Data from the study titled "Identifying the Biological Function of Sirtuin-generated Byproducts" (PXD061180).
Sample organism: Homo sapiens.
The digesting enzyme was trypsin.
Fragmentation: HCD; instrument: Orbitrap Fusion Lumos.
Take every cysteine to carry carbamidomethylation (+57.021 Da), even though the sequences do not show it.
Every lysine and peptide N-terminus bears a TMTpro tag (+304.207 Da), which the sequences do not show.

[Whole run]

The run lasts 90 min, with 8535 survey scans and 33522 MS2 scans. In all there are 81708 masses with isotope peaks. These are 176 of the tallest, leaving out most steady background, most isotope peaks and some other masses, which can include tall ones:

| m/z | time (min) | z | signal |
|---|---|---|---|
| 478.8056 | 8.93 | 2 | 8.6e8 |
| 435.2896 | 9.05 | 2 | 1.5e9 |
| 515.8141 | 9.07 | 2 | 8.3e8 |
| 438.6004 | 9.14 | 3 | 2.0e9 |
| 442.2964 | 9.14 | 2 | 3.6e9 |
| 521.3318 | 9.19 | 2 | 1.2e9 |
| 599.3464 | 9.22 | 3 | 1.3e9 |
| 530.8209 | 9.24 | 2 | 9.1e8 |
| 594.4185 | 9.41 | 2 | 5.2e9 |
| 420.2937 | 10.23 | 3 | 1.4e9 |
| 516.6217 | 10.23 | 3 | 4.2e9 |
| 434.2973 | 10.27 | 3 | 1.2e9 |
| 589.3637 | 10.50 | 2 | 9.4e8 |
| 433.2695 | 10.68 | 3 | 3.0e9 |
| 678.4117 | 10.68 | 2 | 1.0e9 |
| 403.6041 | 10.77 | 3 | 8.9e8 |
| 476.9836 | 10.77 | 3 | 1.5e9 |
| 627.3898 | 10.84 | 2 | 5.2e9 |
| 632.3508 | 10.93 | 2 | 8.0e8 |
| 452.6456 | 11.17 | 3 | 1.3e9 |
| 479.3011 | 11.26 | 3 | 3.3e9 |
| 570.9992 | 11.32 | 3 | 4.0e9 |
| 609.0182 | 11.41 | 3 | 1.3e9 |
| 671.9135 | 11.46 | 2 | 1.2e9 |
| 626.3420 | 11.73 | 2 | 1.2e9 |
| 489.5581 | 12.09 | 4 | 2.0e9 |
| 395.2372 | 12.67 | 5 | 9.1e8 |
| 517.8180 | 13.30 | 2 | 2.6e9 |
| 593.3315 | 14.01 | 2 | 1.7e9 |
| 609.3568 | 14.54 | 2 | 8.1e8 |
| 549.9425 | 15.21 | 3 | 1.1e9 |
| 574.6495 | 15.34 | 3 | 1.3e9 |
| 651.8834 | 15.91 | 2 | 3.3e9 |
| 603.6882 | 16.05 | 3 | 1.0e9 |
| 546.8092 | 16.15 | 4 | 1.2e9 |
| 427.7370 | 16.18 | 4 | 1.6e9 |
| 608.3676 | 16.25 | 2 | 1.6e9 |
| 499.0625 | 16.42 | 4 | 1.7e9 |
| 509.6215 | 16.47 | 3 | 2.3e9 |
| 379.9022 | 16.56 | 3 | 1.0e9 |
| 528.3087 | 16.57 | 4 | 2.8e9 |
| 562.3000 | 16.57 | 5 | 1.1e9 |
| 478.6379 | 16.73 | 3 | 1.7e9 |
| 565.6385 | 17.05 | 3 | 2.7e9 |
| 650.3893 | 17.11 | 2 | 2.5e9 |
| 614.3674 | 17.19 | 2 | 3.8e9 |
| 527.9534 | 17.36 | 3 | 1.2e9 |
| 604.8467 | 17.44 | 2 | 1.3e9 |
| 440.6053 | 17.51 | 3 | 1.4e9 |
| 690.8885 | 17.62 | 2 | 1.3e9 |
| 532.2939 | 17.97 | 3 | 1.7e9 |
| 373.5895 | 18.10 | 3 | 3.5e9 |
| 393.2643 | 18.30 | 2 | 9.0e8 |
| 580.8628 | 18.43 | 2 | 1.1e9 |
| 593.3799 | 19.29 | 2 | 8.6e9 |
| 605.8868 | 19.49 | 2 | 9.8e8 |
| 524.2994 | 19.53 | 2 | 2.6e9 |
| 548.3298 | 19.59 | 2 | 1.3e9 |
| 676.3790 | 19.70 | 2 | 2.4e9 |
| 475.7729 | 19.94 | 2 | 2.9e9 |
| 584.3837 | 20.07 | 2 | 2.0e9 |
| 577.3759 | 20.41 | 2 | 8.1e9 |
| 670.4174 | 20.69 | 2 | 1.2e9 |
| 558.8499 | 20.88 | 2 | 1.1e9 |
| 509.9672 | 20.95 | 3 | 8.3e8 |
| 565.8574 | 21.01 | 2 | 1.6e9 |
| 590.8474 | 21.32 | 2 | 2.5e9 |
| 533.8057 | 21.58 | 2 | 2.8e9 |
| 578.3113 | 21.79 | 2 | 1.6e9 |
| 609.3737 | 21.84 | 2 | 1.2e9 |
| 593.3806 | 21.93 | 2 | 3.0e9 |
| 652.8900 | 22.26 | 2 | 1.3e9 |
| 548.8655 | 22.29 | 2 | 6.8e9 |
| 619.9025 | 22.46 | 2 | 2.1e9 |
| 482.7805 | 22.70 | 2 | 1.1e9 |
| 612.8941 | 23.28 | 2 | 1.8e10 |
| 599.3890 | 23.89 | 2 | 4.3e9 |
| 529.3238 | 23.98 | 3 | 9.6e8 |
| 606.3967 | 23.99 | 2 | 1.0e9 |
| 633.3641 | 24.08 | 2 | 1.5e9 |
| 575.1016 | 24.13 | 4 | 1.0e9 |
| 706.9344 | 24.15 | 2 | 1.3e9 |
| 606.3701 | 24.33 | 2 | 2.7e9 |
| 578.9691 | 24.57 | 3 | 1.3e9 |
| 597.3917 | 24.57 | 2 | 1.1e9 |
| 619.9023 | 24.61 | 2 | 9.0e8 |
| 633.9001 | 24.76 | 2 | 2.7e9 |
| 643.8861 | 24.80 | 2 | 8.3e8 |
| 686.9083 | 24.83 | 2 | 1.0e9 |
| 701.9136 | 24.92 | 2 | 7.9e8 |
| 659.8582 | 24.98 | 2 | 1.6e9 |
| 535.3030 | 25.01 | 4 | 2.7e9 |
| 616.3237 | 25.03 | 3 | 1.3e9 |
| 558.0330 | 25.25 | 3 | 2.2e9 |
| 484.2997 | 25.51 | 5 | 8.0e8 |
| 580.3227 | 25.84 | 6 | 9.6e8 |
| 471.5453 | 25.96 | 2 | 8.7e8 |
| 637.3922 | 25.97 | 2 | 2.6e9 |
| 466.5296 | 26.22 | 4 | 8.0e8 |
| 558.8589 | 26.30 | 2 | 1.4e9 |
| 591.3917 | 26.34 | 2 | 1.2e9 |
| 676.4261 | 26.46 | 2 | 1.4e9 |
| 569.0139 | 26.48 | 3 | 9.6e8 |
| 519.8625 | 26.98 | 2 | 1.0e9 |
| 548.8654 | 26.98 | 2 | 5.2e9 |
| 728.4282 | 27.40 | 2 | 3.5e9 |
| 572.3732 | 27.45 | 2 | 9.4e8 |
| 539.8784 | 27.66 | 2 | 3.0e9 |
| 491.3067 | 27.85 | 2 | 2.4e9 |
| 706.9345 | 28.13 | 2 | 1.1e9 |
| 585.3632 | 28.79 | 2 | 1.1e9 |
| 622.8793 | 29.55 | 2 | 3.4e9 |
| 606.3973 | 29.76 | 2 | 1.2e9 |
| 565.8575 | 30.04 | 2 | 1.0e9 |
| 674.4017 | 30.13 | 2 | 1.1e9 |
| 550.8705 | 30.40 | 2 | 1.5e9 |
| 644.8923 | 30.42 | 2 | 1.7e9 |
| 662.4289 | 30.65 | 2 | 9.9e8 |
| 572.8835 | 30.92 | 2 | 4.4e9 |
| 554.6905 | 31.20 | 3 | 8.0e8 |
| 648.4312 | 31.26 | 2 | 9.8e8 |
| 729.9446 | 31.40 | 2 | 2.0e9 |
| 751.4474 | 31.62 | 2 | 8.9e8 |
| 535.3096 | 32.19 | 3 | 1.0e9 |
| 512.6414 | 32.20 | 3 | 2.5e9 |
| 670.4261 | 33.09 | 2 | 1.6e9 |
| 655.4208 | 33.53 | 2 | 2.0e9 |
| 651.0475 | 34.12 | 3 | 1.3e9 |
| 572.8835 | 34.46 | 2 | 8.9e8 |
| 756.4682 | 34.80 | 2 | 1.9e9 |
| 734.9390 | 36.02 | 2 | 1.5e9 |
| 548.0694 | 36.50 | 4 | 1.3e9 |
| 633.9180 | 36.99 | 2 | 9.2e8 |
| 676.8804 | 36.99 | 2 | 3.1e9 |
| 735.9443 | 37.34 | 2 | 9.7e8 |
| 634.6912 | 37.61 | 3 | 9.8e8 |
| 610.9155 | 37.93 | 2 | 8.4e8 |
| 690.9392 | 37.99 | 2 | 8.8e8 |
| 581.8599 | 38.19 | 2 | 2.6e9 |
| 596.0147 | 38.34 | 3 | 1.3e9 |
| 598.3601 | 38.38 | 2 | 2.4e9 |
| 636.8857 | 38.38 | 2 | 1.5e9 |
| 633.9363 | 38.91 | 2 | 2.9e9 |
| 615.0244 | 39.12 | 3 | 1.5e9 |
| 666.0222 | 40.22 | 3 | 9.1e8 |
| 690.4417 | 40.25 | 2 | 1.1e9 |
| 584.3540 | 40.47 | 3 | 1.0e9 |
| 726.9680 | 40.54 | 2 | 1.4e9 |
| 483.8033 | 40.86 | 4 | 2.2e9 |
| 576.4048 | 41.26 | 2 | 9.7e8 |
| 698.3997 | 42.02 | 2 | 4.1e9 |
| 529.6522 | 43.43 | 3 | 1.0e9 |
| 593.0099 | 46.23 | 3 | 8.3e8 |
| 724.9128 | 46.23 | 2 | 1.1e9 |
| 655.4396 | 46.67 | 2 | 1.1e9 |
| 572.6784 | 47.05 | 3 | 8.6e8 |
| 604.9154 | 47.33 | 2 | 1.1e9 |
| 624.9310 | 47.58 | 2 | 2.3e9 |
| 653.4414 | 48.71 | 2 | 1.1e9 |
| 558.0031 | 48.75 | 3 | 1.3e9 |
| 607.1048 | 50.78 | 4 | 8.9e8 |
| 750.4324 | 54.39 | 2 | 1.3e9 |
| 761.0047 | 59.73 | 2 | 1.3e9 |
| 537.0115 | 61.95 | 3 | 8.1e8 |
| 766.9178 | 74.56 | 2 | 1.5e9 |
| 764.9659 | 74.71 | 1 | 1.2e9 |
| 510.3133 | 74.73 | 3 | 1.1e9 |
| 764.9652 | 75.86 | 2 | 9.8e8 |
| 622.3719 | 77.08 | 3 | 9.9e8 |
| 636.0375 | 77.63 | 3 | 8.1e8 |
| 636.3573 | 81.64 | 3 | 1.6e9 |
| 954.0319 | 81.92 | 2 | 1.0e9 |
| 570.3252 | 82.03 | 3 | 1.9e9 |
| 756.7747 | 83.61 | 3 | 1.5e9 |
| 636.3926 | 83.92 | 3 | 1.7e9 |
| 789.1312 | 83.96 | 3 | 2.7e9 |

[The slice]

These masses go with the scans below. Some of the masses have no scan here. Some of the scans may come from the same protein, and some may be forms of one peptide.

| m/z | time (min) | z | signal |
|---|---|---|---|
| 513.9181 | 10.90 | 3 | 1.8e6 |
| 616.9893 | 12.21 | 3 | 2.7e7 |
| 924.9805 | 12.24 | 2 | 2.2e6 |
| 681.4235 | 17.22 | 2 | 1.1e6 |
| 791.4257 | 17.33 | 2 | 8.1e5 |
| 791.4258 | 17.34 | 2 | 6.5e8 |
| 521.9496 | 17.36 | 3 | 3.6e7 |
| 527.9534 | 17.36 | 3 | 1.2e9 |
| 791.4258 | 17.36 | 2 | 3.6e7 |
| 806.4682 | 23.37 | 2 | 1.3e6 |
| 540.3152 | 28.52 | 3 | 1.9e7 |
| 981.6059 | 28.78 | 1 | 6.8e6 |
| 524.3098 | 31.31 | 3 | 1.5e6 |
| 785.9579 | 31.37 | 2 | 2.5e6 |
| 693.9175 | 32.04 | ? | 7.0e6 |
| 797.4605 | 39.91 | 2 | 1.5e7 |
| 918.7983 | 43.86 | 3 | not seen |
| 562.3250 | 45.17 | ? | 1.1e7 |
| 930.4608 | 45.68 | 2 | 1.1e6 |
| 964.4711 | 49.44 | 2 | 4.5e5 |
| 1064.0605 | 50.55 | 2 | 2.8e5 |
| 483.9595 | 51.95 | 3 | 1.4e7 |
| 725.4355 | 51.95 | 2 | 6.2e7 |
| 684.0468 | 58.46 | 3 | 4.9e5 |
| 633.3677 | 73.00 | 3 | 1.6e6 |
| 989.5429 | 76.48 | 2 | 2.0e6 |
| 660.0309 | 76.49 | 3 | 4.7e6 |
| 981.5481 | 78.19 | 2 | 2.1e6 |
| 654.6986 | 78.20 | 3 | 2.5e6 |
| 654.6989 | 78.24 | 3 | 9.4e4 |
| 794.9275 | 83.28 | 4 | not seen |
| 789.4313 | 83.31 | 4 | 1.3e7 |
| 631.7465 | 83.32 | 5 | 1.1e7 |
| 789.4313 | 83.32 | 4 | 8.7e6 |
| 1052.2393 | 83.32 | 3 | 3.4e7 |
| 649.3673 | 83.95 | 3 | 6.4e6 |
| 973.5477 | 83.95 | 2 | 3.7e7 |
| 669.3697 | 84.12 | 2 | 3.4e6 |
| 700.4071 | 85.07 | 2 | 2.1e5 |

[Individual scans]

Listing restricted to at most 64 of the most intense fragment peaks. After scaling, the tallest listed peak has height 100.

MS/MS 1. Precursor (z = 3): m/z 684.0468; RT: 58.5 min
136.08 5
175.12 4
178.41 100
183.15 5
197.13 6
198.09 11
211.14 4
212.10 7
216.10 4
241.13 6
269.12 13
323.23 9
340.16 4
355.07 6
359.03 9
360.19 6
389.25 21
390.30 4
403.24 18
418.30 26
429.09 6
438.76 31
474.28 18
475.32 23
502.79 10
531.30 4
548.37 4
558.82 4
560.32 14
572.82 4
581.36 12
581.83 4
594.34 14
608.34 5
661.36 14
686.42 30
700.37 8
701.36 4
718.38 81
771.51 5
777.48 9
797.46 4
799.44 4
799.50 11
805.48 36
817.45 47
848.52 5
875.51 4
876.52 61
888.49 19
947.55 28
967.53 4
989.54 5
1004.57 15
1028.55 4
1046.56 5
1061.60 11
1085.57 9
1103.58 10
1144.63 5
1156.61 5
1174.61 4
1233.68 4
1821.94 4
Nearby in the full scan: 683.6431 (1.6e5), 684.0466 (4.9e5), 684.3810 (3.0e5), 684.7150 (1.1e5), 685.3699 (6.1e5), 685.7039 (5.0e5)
What it could be:
- IYE(-h2o)LAAGGTAVGTGLNTR - highly likely
What each peak is: y1 175.12, y5 560.32, y6 661.36, y7 718.38, y8 817.45, y9 888.49, y10 989.54, y11 1046.56, y12 1103.58, y13 1174.61, b1 418.30, b2 581.36, b4 805.48, b5 876.52, b6 947.55, b7 1004.57, b8 1061.60, b10 1233.68, y7-H2O 700.37, y7-NH3 701.36, y8-H2O 799.44, y11-H2O 1028.55, y12-H2O 1085.57, y13-H2O 1156.61, b9-H2O 1144.63, a1 390.30, a4 777.48, a5 848.52, int. NT-H2O 198.09, int. NT 216.10, imm(Y) 136.08

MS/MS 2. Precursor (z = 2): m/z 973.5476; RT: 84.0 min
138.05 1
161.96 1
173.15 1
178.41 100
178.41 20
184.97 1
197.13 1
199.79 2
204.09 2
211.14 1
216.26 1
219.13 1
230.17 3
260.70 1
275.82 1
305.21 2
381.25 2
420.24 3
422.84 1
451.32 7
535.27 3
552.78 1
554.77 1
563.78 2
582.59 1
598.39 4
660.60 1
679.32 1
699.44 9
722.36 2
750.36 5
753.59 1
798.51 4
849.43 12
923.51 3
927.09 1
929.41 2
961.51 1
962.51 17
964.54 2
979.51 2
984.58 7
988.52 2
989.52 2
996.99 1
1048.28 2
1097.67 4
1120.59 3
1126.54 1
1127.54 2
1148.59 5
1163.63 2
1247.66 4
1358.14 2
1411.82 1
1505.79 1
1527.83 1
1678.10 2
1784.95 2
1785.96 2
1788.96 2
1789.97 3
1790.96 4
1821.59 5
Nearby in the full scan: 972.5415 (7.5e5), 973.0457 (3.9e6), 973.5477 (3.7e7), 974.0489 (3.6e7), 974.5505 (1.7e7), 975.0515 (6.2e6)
What it could be:
- DDGSAVIWVTFK - almost certain
What each peak is: y1 451.32, y2 598.39, y3 699.44, y4 798.51, y5 984.58, y6 1097.67, y10 1411.82, b1 420.24, b2 535.27, b4 679.32, b5 750.36, b6 849.43, b7 962.51, b8 1148.59, b9 1247.66, a5 722.36, a8 1120.59, precursor-H2O^2 964.54, tag ion 305.21

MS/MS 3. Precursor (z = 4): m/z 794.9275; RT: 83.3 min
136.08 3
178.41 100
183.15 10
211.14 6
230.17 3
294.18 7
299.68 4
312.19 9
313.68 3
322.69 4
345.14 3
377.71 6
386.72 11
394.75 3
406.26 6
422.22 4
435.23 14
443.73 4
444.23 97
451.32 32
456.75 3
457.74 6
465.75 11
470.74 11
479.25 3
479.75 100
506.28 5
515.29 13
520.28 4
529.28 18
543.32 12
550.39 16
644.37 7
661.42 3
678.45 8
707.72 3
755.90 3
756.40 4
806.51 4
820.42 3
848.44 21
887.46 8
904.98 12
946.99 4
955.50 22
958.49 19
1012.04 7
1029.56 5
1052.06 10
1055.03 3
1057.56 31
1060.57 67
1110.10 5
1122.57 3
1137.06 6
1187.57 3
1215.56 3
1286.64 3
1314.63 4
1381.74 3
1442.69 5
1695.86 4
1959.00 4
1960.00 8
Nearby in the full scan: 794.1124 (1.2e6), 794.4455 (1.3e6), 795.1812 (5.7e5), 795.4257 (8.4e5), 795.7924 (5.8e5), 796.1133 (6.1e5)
What it could be:
- THTQDAVPLTLGQEFSGYVQQVK and a sodium ion in place of a proton (+21.982 Da), position not fixed by the fragments - highly likely
What each peak is: y1 451.32, y2 550.39, y3 678.45, y4 806.51, y10^2 755.90, y12 1695.86, y12^2 848.44, y13^2 904.98, y14^2 955.50, y15^2 1012.04, y16^2 1060.57, y17^2 1110.10, b1 406.26, b2 543.32, b3 644.37, b3^2 322.69, b4^2 386.72, b5 887.46, b5^2 444.23, b6 958.49, b6^2 479.75, b7 1057.56, b7^2 529.28, b17^2 1055.03, y3-NH3 661.42, y14-NH3^2 946.99, y16-NH3^2 1052.06, b3-H2O^2 313.68, b4-H2O^2 377.71, b5-H2O^2 435.23, b6-H2O^2 470.74, b7-H2O^2 520.28, a7 1029.56, int. PL-CO 183.15, int. PL 211.14, int. PLT-H2O 294.18, int. PLT 312.19, int. TQD 345.14, imm(Y) 136.08, y10^2 13C 756.40

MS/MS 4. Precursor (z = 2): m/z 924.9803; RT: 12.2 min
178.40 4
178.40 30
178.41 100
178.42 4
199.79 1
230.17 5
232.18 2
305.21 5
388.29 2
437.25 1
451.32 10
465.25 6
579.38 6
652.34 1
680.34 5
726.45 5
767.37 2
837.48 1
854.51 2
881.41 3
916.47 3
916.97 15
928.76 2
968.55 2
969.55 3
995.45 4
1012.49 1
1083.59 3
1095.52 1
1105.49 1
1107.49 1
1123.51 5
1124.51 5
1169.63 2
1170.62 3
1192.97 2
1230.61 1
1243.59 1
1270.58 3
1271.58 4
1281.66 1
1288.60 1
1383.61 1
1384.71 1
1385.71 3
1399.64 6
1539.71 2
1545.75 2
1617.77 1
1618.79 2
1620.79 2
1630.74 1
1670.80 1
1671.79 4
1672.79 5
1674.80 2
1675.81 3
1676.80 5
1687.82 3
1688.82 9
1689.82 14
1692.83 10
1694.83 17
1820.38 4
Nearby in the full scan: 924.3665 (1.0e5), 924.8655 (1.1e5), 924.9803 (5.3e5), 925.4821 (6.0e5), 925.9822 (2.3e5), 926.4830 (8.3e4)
What it could be:
- CSQSNNQFQK - almost certain
What each peak is: y1 451.32, y2 579.38, y3 726.45, y4 854.51, y5 968.55, y7 1169.63, y9 1384.71, b1 465.25, b3 680.34, b4 767.37, b5 881.41, b6 995.45, b7 1123.51, b8 1270.58, y4-NH3 837.48, a1 437.25, a3 652.34, a7 1095.52, precursor-NH3^2 916.47, tag ion 305.21, b7 13C 1124.51, b8 13C 1271.58

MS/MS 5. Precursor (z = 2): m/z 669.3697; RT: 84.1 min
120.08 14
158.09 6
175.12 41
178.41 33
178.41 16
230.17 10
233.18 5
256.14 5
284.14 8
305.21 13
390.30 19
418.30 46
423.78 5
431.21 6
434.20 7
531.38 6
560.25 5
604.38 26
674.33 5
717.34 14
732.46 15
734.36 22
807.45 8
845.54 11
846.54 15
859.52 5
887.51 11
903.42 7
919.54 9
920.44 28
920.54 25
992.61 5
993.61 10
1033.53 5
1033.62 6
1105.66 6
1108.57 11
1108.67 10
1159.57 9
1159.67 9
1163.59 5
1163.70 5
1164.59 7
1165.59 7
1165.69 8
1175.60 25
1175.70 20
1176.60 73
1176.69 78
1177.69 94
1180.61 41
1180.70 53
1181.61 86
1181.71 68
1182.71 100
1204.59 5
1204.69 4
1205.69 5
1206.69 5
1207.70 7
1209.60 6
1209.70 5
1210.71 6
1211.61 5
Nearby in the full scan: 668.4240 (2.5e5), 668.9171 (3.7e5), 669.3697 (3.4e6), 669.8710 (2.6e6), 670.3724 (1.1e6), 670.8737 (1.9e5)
What it could be:
- IWPWFER - highly likely
- LWPWFER - less likely
The I/L forms fit the peaks equally well.
What each peak is under the best match: y1 175.12, y5 734.36, y6 920.44, b1 418.30, b2 604.38, b4 887.51, y1-NH3 158.09, y3-NH3 434.20, y5-NH3 717.34, y6-NH3 903.42, a1 390.30, a4 859.52, imm(F) 120.08, tag ion 305.21

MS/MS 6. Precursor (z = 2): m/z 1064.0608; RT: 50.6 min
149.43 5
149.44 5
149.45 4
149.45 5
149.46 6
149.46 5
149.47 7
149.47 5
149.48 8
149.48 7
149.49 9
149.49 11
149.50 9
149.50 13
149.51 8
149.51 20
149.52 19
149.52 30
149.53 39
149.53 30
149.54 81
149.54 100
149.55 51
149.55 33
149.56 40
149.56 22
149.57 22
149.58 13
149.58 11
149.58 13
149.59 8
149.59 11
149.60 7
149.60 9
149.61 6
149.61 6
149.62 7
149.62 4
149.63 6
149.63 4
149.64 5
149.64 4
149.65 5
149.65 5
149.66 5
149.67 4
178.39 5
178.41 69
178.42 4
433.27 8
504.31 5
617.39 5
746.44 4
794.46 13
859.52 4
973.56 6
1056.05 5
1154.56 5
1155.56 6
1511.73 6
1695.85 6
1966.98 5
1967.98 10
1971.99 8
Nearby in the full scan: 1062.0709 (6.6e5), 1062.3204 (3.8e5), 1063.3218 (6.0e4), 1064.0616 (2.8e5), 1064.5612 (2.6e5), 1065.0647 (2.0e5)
What it could be:
- QAIELNPSNAIYYGNR - more likely than not
What each peak is: y10 1154.56, b1 433.27, b2 504.31, b3 617.39, b4 746.44, b5 859.52, b6 973.56, y10 13C 1155.56

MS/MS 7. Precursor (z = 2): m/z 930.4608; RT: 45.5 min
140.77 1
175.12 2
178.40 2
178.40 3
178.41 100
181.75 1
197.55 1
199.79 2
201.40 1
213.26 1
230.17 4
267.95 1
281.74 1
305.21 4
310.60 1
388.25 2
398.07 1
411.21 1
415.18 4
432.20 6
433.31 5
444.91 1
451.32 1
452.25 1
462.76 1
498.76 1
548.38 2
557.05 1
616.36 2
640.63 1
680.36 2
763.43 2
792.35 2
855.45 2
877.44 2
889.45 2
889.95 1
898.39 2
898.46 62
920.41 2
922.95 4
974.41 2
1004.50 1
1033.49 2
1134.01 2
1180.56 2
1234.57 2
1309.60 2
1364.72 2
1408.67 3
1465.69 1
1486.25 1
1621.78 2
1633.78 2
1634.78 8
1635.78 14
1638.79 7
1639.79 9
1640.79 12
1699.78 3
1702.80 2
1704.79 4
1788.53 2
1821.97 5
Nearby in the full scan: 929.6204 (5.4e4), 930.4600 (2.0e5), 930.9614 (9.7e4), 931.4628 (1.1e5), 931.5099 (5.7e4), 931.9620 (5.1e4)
What it could be:
- M(ox)VEFLQCTVPCR - highly likely
What each peak is: y1 175.12, y3 432.20, y6 792.35, y7 920.41, y8 1033.49, y9 1180.56, y10 1309.60, y11 1408.67, b1 452.25, b3 680.36, y3-NH3 415.18, b3-CH4SO 616.36, b4-CH4SO 763.43, b9-CH4SO 1364.72, precursor-CH4SO^2 898.46, tag ion 305.21

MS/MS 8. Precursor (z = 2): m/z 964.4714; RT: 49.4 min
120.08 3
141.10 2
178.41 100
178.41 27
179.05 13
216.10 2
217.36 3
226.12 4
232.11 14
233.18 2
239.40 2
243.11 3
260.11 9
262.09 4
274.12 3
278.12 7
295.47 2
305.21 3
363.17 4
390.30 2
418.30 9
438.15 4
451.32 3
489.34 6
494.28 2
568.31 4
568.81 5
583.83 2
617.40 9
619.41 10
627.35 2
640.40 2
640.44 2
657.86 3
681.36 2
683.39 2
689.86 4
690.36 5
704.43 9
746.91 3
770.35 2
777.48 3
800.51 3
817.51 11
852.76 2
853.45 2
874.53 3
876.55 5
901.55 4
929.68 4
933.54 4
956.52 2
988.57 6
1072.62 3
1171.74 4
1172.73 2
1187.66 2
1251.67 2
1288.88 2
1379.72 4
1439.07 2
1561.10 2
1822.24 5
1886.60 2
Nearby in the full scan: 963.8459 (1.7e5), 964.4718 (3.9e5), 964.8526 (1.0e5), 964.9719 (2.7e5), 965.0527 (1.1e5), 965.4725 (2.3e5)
What it could be:
- LAQSLGNM(ox)NQICVC - almost certain
What each peak is: y1 179.05, y2 278.12, y3 438.15, b1 418.30, b2 489.34, b3 617.40, b4 704.43, b5 817.51, b6 874.53, b7 988.57, y2-H2O 260.11, a1 390.30, tag ion 305.21

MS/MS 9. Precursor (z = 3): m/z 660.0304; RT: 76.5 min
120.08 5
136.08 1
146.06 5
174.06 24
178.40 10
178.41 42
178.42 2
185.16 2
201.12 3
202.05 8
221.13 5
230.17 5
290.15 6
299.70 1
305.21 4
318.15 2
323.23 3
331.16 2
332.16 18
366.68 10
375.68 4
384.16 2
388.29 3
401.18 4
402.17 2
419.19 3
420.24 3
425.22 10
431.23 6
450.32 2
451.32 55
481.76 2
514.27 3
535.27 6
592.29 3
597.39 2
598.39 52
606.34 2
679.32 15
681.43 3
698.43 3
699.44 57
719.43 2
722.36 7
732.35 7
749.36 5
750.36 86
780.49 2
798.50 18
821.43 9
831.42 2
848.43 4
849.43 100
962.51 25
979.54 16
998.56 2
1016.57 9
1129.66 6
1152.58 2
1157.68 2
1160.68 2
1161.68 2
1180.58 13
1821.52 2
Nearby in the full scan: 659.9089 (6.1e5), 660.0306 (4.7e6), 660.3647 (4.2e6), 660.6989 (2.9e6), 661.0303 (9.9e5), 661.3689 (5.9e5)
Relative to scan 2, this peptide measures about 31.99 Da heavier. Recurring here: scan 2's b4, b5, b6, b7, y1, y2, y3 and y4. Shifted by that mass: that scan's b8 to 1180.58, y5 to 1016.57, y6 to 1129.66.
What it could be:
- DDGSAVIW(diox)VTFK - highly likely
What each peak is: y1 451.32, y2 598.39, y2^2 299.70, y3 699.44, y4 798.50, y5 1016.57, y6 1129.66, b1 420.24, b2 535.27, b3 592.29, b4 679.32, b5 750.36, b6 849.43, b7 962.51, b8 1180.58, y3-H2O 681.43, y4-H2O 780.49, y5-H2O 998.56, b5-H2O 732.35, b6-H2O 831.42, a5 722.36, a6 821.43, a8 1152.58, int. VT 201.12, int. W(diox)V-CO 290.15, int. W(diox)V 318.15, int. IW(diox) 332.16, int. W(diox)VT-H2O 401.18, int. W(diox)VT 419.19, int. VIW(diox) 431.23, imm(F) 120.08, tag ion 305.21

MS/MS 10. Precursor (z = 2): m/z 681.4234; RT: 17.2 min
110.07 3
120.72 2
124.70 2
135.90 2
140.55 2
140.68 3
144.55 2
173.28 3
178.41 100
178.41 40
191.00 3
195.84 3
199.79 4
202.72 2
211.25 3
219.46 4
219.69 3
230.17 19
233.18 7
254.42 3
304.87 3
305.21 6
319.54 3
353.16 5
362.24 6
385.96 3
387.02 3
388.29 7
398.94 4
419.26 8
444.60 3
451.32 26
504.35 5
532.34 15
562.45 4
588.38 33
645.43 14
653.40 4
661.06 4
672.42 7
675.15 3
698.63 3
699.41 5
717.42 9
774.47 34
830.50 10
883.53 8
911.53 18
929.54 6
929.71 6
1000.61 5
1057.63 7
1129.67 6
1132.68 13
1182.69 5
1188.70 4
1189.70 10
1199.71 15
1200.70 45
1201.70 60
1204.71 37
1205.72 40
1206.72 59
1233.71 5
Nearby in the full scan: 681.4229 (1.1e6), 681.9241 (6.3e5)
What it could be:
- GGLLEHK - almost certain
What each peak is: y1 451.32, y2 588.38, y3 717.42, y4 830.50, y6 1000.61, b1 362.24, b2 419.26, b3 532.34, b4 645.43, b5 774.47, b6 911.53, y3-H2O 699.41, a3 504.35, a6 883.53, precursor-H2O^2 672.42, imm(H) 110.07, tag ion 305.21

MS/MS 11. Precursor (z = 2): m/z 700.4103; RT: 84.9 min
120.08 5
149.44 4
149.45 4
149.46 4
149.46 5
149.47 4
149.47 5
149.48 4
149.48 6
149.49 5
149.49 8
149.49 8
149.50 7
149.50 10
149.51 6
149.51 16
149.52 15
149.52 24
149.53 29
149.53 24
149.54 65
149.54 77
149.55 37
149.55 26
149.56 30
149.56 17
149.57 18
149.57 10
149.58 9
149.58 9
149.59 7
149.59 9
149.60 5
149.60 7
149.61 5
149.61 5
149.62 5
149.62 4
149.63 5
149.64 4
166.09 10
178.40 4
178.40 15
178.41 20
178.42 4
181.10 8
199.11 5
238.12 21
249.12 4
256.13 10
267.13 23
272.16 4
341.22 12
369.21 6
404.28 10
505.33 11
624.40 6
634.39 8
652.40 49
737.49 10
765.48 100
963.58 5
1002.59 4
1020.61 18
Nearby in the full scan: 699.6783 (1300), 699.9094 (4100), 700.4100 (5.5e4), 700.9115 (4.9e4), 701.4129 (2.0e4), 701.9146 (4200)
What it could be:
- VTFLPTGITF - almost certain
What each peak is: y1 166.09, y2 267.13, b1 404.28, b2 505.33, b3 652.40, b4 765.48, b6 963.58, b7 1020.61, y2-H2O 249.12, b3-H2O 634.39, b7-H2O 1002.59, a3 624.40, a4 737.49, int. PTG-H2O 238.12, int. PTG 256.13, int. TGI 272.16, int. LPTG 369.21, imm(F) 120.08

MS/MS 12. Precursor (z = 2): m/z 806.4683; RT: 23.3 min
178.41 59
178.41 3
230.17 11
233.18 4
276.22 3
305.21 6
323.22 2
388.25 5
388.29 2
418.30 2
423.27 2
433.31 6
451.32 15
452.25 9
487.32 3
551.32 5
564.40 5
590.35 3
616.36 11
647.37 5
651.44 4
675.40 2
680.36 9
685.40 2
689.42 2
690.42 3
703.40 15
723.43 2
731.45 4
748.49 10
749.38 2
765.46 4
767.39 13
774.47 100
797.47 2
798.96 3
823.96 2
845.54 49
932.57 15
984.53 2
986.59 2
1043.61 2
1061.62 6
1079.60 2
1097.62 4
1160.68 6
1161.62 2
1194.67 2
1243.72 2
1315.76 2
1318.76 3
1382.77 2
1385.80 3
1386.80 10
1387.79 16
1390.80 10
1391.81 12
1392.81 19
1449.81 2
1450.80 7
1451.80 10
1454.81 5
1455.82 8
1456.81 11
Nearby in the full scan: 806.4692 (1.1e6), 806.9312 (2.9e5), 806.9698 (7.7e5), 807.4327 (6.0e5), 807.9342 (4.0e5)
What it could be:
- M(ox)VESPPSLK - almost certain
What each peak is: y1 451.32, y2 564.40, y3 651.44, y4 748.49, y5 845.54, y5^2 423.27, y6 932.57, y7 1061.62, y8 1160.68, b1 452.25, b2 551.32, b3 680.36, b4 767.39, b8 1161.62, y1-H2O 433.31, y7-H2O 1043.61, b2-CH4SO 487.32, b3-CH4SO 616.36, b4-CH4SO 703.40, b4-H2O 749.38, b7-CH4SO 984.53, b8-CH4SO 1097.62, precursor-CH4SO^2 774.47, precursor-H2O^2 797.47, tag ion 305.21

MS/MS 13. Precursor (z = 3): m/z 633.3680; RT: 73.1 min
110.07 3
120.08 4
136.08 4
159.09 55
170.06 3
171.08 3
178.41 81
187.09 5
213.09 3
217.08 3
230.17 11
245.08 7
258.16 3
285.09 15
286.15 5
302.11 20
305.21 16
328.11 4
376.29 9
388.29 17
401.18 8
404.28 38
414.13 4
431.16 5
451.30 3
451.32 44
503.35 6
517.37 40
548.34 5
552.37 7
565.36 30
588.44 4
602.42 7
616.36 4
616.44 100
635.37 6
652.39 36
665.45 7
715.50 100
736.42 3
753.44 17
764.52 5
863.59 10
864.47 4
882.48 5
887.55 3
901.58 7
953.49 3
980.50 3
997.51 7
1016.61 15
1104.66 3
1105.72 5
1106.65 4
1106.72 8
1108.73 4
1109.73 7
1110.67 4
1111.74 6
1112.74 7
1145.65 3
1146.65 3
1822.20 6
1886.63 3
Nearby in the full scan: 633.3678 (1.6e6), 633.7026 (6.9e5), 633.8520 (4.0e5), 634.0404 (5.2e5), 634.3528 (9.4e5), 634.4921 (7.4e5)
What it could be:
- VLVVWDETSNK - almost certain
What each peak is: y1 451.32, y2 565.36, y3 652.39, y4 753.44, y5 882.48, y6 997.51, b1 404.28, b2 517.37, b3 616.44, b4 715.50, b5 901.58, b6 1016.61, b7 1145.65, y2-NH3 548.34, y3-NH3 635.37, y4-NH3 736.42, y5-H2O 864.47, a1 376.29, a3 588.44, int. DE-CO 217.08, int. DE 245.08, int. VW-CO 258.16, int. VW 286.15, int. WD 302.11, int. VWD 401.18, int. WDE 431.16, imm(W) 159.09, tag ion 305.21, b7 13C 1146.65

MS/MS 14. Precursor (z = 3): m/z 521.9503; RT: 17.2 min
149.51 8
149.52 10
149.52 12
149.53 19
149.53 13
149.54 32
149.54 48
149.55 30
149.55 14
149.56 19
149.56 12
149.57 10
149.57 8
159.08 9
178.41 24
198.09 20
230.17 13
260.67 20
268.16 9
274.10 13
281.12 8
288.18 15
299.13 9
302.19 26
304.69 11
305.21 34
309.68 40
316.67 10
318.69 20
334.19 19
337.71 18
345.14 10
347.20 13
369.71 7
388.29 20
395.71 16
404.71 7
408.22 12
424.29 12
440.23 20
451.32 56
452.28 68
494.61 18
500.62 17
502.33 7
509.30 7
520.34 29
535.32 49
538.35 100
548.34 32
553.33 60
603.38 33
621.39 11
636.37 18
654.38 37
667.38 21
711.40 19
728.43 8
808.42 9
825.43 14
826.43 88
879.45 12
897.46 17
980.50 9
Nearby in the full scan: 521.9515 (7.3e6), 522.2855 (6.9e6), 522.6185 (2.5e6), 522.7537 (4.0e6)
What it could be: unknown

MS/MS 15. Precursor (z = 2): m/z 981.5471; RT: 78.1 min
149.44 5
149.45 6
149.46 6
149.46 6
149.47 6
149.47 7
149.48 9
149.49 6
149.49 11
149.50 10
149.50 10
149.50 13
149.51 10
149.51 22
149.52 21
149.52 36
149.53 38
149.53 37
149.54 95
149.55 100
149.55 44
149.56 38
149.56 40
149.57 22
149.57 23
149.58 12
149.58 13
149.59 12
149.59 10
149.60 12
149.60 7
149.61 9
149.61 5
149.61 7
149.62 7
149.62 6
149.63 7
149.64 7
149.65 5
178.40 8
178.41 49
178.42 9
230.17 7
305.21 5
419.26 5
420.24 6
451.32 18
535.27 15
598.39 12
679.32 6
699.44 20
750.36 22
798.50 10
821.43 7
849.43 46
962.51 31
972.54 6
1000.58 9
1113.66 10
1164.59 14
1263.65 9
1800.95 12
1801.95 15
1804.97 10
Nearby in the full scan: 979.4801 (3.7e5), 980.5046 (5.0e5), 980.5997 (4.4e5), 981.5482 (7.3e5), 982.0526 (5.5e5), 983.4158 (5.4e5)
Compared with scan 2, this peptide measures about 16.00 Da heavier. The peaks in common include scan 2's b4, b5, b6, b7, y1, y2, y3 and y4. Moved by the same mass: that scan's b8 to 1164.59, b9 to 1263.65, y5 to 1000.58, y6 to 1113.66.
What it could be:
- DDGSAVIW(ox)VTFK - highly likely
What each peak is: y1 451.32, y2 598.39, y3 699.44, y4 798.50, y5 1000.58, y6 1113.66, b1 420.24, b2 535.27, b4 679.32, b5 750.36, b6 849.43, b7 962.51, b8 1164.59, b9 1263.65, a6 821.43, precursor-H2O^2 972.54, tag ion 305.21

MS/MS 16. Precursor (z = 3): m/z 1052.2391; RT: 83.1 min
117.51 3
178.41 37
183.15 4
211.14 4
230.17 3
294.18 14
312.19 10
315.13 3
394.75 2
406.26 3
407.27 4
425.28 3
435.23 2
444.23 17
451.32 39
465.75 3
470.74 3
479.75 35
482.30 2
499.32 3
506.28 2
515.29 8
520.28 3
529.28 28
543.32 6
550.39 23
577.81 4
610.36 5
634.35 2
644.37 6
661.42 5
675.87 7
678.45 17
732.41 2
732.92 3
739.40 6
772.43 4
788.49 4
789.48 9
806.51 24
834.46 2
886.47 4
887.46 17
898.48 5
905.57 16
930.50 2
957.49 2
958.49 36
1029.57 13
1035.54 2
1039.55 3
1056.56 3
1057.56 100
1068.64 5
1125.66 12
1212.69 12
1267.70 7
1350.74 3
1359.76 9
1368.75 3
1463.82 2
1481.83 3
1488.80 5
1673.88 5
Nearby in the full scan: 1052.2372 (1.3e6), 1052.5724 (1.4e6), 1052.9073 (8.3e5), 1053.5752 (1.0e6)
Compared with scan 3, this peptide measures about 21.99 Da lighter. The peaks in common include scan 3's b6, b6^2, b7, b7^2, y1, y2, y3 and y4. Shifted by that mass: scan 3's y12 to 1673.88.
What it could be:
- THTQDAVPLTLGQEFSGYVQQVK - almost certain
What each peak is: y1 451.32, y2 550.39, y3 678.45, y4 806.51, y5 905.57, y6 1068.64, y7 1125.66, y8 1212.69, y9 1359.76, y10 1488.80, y12 1673.88, b1 406.26, b2 543.32, b3 644.37, b4 772.43, b5 887.46, b5^2 444.23, b6 958.49, b6^2 479.75, b7 1057.56, b7^2 529.28, b8^2 577.81, b9 1267.70, b9^2 634.35, b10 1368.75, b11 1481.83, b14^2 898.48, y3-NH3 661.42, y4-H2O 788.49, y4-NH3 789.48, b5-H2O^2 435.23, b6-H2O^2 470.74, b7-H2O 1039.55, b7-H2O^2 520.28, b10-H2O 1350.74, b10-H2O^2 675.87, b11-H2O 1463.82, b11-H2O^2 732.41, b17-NH3^2 1035.54, a6 930.50, a7 1029.57, int. PL-CO 183.15, int. PL 211.14, int. PLT-H2O 294.18, int. PLT 312.19, int. QDA 315.13, int. PLTL 425.28, int. PLTLG 482.30, int. PLTLGQ 610.36, b11-H2O^2 13C 732.92

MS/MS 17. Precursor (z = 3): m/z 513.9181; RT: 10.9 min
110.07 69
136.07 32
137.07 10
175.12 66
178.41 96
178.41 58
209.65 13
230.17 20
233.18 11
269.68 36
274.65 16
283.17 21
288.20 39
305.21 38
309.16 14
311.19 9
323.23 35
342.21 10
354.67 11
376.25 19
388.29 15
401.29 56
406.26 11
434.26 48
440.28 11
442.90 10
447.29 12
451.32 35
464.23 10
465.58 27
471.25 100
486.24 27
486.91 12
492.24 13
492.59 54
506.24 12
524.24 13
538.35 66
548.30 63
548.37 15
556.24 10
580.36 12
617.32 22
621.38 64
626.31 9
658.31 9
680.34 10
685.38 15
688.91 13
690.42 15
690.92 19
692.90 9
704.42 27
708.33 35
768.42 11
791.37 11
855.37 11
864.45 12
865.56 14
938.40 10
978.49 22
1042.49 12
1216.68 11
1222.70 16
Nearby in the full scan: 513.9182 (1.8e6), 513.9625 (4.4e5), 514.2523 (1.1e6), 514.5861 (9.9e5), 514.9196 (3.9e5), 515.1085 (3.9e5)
What it could be:
- ENCM(ox)M(ox)HLLR - almost certain
What each peak is: y1 175.12, y2 288.20, y3 401.29, y4 538.35, y4^2 269.68, y5 685.38, b1 434.26, b2 548.30, b3 708.33, b4 855.37, y5-CH4SO 621.38, y6-CH4SO 768.42, y8-CH4SO 1042.49, b4-CH4SO 791.37, b5-CH4SO 938.40, a1 406.26, a3 680.34, precursor-CH4SO^3 492.59, imm(H) 110.07, tag ion 305.21

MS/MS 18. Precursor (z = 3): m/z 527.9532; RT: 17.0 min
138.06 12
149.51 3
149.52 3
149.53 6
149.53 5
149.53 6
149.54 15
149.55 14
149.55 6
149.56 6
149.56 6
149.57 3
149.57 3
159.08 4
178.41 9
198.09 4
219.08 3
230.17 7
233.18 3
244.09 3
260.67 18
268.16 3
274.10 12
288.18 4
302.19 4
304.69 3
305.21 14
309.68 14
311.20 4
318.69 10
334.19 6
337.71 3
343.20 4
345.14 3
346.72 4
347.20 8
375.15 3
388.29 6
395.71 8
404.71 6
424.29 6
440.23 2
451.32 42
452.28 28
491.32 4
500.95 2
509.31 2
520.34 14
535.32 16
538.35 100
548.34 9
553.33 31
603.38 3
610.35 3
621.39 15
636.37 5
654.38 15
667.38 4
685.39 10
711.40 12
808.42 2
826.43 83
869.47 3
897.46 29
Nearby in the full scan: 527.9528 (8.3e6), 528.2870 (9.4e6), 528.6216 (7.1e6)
What it could be:
- FTTGDAM(ox)SK - almost certain
What each peak is: y1 451.32, y2 538.35, y3 685.39, y3^2 343.20, b1 452.28, b2 553.33, b3 654.38, b4 711.40, b5 826.43, b6 897.46, y2-H2O 520.34, y2-H2O^2 260.67, y3-CH4SO 621.39, y3-H2O 667.38, y3-CH4SO^2 311.20, y3-H2O^2 334.19, b2-H2O 535.32, b3-H2O 636.37, b5-H2O 808.42, a1 424.29, a6 869.47, int. TG 159.08, int. AM(ox) 219.08, int. GDA 244.09, int. TGD 274.10, int. TGDA 345.14, int. TTGD 375.15, tag ion 305.21

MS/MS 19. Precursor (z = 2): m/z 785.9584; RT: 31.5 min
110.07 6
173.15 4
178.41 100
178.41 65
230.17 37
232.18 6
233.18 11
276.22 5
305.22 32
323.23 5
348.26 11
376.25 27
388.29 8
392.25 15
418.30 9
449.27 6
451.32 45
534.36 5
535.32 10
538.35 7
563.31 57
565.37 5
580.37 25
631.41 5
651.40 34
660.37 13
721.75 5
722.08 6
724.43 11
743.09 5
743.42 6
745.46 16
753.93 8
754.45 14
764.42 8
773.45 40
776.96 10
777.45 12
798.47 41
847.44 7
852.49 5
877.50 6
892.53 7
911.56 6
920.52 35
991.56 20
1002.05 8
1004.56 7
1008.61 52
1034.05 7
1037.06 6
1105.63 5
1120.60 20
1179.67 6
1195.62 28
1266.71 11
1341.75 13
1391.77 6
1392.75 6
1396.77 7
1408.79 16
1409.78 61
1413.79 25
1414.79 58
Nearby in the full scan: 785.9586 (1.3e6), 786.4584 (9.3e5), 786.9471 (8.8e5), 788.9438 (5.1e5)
What it could be:
- SGNPIFAEK - almost certain
What each peak is: y1 451.32, y2 580.37, y3 651.40, y4 798.47, y5 911.56, y6 1008.61, y8 1179.67, b1 392.25, b2 449.27, b3 563.31, b4 660.37, b5 773.45, b6 920.52, b7 991.56, b8 1120.60, y7-NH3 1105.63, a3 535.32, a5 745.46, a6 892.53, precursor-H2O^2 776.96, precursor-NH3^2 777.45, tag ion 305.22

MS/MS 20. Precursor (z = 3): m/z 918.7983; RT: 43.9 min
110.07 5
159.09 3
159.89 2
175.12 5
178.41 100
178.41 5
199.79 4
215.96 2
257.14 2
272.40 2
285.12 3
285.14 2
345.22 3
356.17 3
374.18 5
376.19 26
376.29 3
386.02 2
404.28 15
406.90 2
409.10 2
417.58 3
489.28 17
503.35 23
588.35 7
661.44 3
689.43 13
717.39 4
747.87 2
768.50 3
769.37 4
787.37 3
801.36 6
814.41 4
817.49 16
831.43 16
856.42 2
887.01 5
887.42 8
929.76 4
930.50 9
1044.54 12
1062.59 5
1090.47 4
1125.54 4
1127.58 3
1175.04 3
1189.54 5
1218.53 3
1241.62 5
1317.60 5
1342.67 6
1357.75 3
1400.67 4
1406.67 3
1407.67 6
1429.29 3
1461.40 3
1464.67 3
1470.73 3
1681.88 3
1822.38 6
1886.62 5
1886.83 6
What it could be:
- VVWQTGSGTQTNM(ox)NVNEVISNR - almost certain
What each peak is: y1 175.12, y3 376.19, y4 489.28, y5 588.35, y6 717.39, y7 831.43, y8 930.50, y9 1044.54, y12 1406.67, b1 404.28, b2 503.35, b3 689.43, b4 817.49, b7 1062.59, y7-NH3 814.41, y10-CH4SO 1127.58, y11-CH4SO 1241.62, y12-CH4SO 1342.67, y13-CH4SO 1470.73, a1 376.29, a3 661.44, imm(W) 159.09

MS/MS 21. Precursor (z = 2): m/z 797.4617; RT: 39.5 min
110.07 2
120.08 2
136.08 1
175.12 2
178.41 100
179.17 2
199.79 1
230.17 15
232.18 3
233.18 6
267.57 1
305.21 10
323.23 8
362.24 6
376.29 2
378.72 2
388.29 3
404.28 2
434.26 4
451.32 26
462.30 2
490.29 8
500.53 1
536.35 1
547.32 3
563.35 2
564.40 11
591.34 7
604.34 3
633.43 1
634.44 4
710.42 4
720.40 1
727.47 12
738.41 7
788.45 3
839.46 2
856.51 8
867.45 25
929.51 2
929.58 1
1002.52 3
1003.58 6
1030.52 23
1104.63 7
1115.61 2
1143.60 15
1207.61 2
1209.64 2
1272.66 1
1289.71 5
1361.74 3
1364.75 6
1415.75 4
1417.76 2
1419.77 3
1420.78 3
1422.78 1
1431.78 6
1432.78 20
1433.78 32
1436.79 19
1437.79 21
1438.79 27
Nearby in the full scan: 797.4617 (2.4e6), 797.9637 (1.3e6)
What it could be:
- GQTFEYLK - almost certain
What each peak is: y1 451.32, y2 564.40, y3 727.47, y4 856.51, y5 1003.58, y6 1104.63, b1 362.24, b2 490.29, b3 591.34, b4 738.41, b5 867.45, b6 1030.52, b7 1143.60, b4-H2O 720.40, a2 462.30, a3 563.35, a4 710.42, a5 839.46, a6 1002.52, a7 1115.61, precursor-H2O^2 788.45, imm(F) 120.08, imm(Y) 136.08, tag ion 305.21

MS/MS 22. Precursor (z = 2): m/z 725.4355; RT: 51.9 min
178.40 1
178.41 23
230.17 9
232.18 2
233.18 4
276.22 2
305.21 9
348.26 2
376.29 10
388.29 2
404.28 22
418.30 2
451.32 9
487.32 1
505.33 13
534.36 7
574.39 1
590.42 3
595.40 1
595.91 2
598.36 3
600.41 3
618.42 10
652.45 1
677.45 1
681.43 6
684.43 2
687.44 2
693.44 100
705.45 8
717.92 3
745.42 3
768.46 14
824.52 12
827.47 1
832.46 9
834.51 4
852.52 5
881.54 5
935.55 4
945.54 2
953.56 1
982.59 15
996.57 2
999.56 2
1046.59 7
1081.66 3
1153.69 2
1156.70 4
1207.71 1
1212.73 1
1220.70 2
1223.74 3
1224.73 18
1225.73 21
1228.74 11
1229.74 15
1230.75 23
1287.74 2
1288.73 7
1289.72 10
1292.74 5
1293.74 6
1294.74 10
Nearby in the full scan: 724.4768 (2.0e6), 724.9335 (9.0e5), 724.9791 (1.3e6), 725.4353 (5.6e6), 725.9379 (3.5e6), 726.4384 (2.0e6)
What it could be:
- VTISFM(ox)K - almost certain
What each peak is: y1 451.32, y2 598.36, y3 745.42, y4 832.46, y5 945.54, y6 1046.59, b1 404.28, b2 505.33, b3 618.42, b4 705.45, b5 852.52, b6 999.56, y2-CH4SO 534.36, y3-CH4SO 681.43, y4-CH4SO 768.46, y5-CH4SO 881.54, y6-CH4SO 982.59, b2-H2O 487.32, b3-H2O 600.41, b4-H2O 687.44, b5-H2O 834.51, b6-CH4SO 935.55, a1 376.29, a3 590.42, a4 677.45, a5 824.52, precursor-CH4SO^2 693.44, tag ion 305.21

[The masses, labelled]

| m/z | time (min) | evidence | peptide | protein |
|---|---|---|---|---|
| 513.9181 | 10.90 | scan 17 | ENCM(ox)M(ox)HLLR | ABR |
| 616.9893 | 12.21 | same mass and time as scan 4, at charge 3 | CSQSNNQFQK | ABR |
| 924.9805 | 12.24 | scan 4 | CSQSNNQFQK | ABR |
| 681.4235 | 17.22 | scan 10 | GGLLEHK | MAN1A1 |
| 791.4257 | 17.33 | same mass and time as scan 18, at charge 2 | FTTGDAM(ox)SK | COTL1 |
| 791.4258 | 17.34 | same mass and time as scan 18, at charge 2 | FTTGDAM(ox)SK | COTL1 |
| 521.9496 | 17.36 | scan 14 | no label | - |
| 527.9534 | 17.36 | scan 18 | FTTGDAM(ox)SK | COTL1 |
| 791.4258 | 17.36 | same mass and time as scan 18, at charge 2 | FTTGDAM(ox)SK | COTL1 |
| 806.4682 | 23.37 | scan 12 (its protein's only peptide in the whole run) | M(ox)VESPPSLK | ALG11 (rests on one peptide) |
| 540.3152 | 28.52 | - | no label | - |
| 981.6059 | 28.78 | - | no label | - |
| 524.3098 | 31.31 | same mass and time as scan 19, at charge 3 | SGNPIFAEK | MAN1A1 |
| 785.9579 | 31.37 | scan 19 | SGNPIFAEK | MAN1A1 |
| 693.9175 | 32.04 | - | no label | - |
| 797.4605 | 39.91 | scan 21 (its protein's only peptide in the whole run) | GQTFEYLK | LMAN2L (rests on one peptide) |
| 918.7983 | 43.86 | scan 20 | VVWQTGSGTQTNM(ox)NVNEVISNR | FH |
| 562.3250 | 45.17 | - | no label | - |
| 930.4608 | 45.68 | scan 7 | M(ox)VEFLQCTVPCR | NMD3 |
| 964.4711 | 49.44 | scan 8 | LAQSLGNM(ox)NQICVC | NMD3 |
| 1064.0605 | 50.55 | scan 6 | QAIELNPSNAIYYGNR (uncertain) | PPP5C, if the peptide is right |
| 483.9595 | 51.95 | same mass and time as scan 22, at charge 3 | VTISFM(ox)K | PPP5C |
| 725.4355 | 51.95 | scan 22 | VTISFM(ox)K | PPP5C |
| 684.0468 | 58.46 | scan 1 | IYE(-h2o)LAAGGTAVGTGLNTR | FH |
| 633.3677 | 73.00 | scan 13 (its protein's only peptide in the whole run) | VLVVWDETSNK | SH3BP2 (rests on one peptide) |
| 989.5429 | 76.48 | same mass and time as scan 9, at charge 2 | DDGSAVIW(diox)VTFK | COTL1 |
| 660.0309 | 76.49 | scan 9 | DDGSAVIW(diox)VTFK | COTL1 |
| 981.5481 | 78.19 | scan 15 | DDGSAVIW(ox)VTFK | COTL1 |
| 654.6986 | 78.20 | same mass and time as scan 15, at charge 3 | DDGSAVIW(ox)VTFK | COTL1 |
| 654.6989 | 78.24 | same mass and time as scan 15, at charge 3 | DDGSAVIW(ox)VTFK | COTL1 |
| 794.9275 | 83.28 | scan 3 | THTQDAVPLTLGQEFSGYVQQVK plus a sodium ion in place of a proton (+21.982 Da), site not determined | FH |
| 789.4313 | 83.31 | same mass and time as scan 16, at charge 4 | THTQDAVPLTLGQEFSGYVQQVK | FH |
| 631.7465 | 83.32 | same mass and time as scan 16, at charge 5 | THTQDAVPLTLGQEFSGYVQQVK | FH |
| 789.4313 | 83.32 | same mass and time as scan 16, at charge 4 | THTQDAVPLTLGQEFSGYVQQVK | FH |
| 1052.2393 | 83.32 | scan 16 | THTQDAVPLTLGQEFSGYVQQVK | FH |
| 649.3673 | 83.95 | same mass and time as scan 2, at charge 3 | DDGSAVIWVTFK | COTL1 |
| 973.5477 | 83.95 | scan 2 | DDGSAVIWVTFK | COTL1 |
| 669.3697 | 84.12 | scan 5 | IWPWFER | GSTO1 (or a close relative) |
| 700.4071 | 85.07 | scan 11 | VTFLPTGITF | F11R |

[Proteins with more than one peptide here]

- Scans 1, 3, 16 and 20: 3 peptides of Fumarate hydratase, mitochondrial (FH, P07954). These scans cover residues 139-160, 234-256 and 269-286 of its 510 residues.
- Scans 2, 9, 15 and 18: 2 peptides of Coactosin-like protein (COTL1, Q14019). These scans cover residues 19-30 and 64-72 of its 142 residues.
- Scans 4 and 17: 2 peptides of Active breakpoint cluster region-related protein (ABR, Q12979). These scans cover residues 201-210 and 754-762 of its 859 residues.
- Scans 7 and 8: 2 peptides of 60S ribosomal export protein NMD3 (NMD3, Q96D46). These scans cover residues 208-219 and 261-274 of its 503 residues.
- Scans 10 and 19: 2 peptides of Mannosyl-oligosaccharide 1,2-alpha-mannosidase IA (MAN1A1, P33908). These scans cover residues 364-372 and 464-470 of its 653 residues.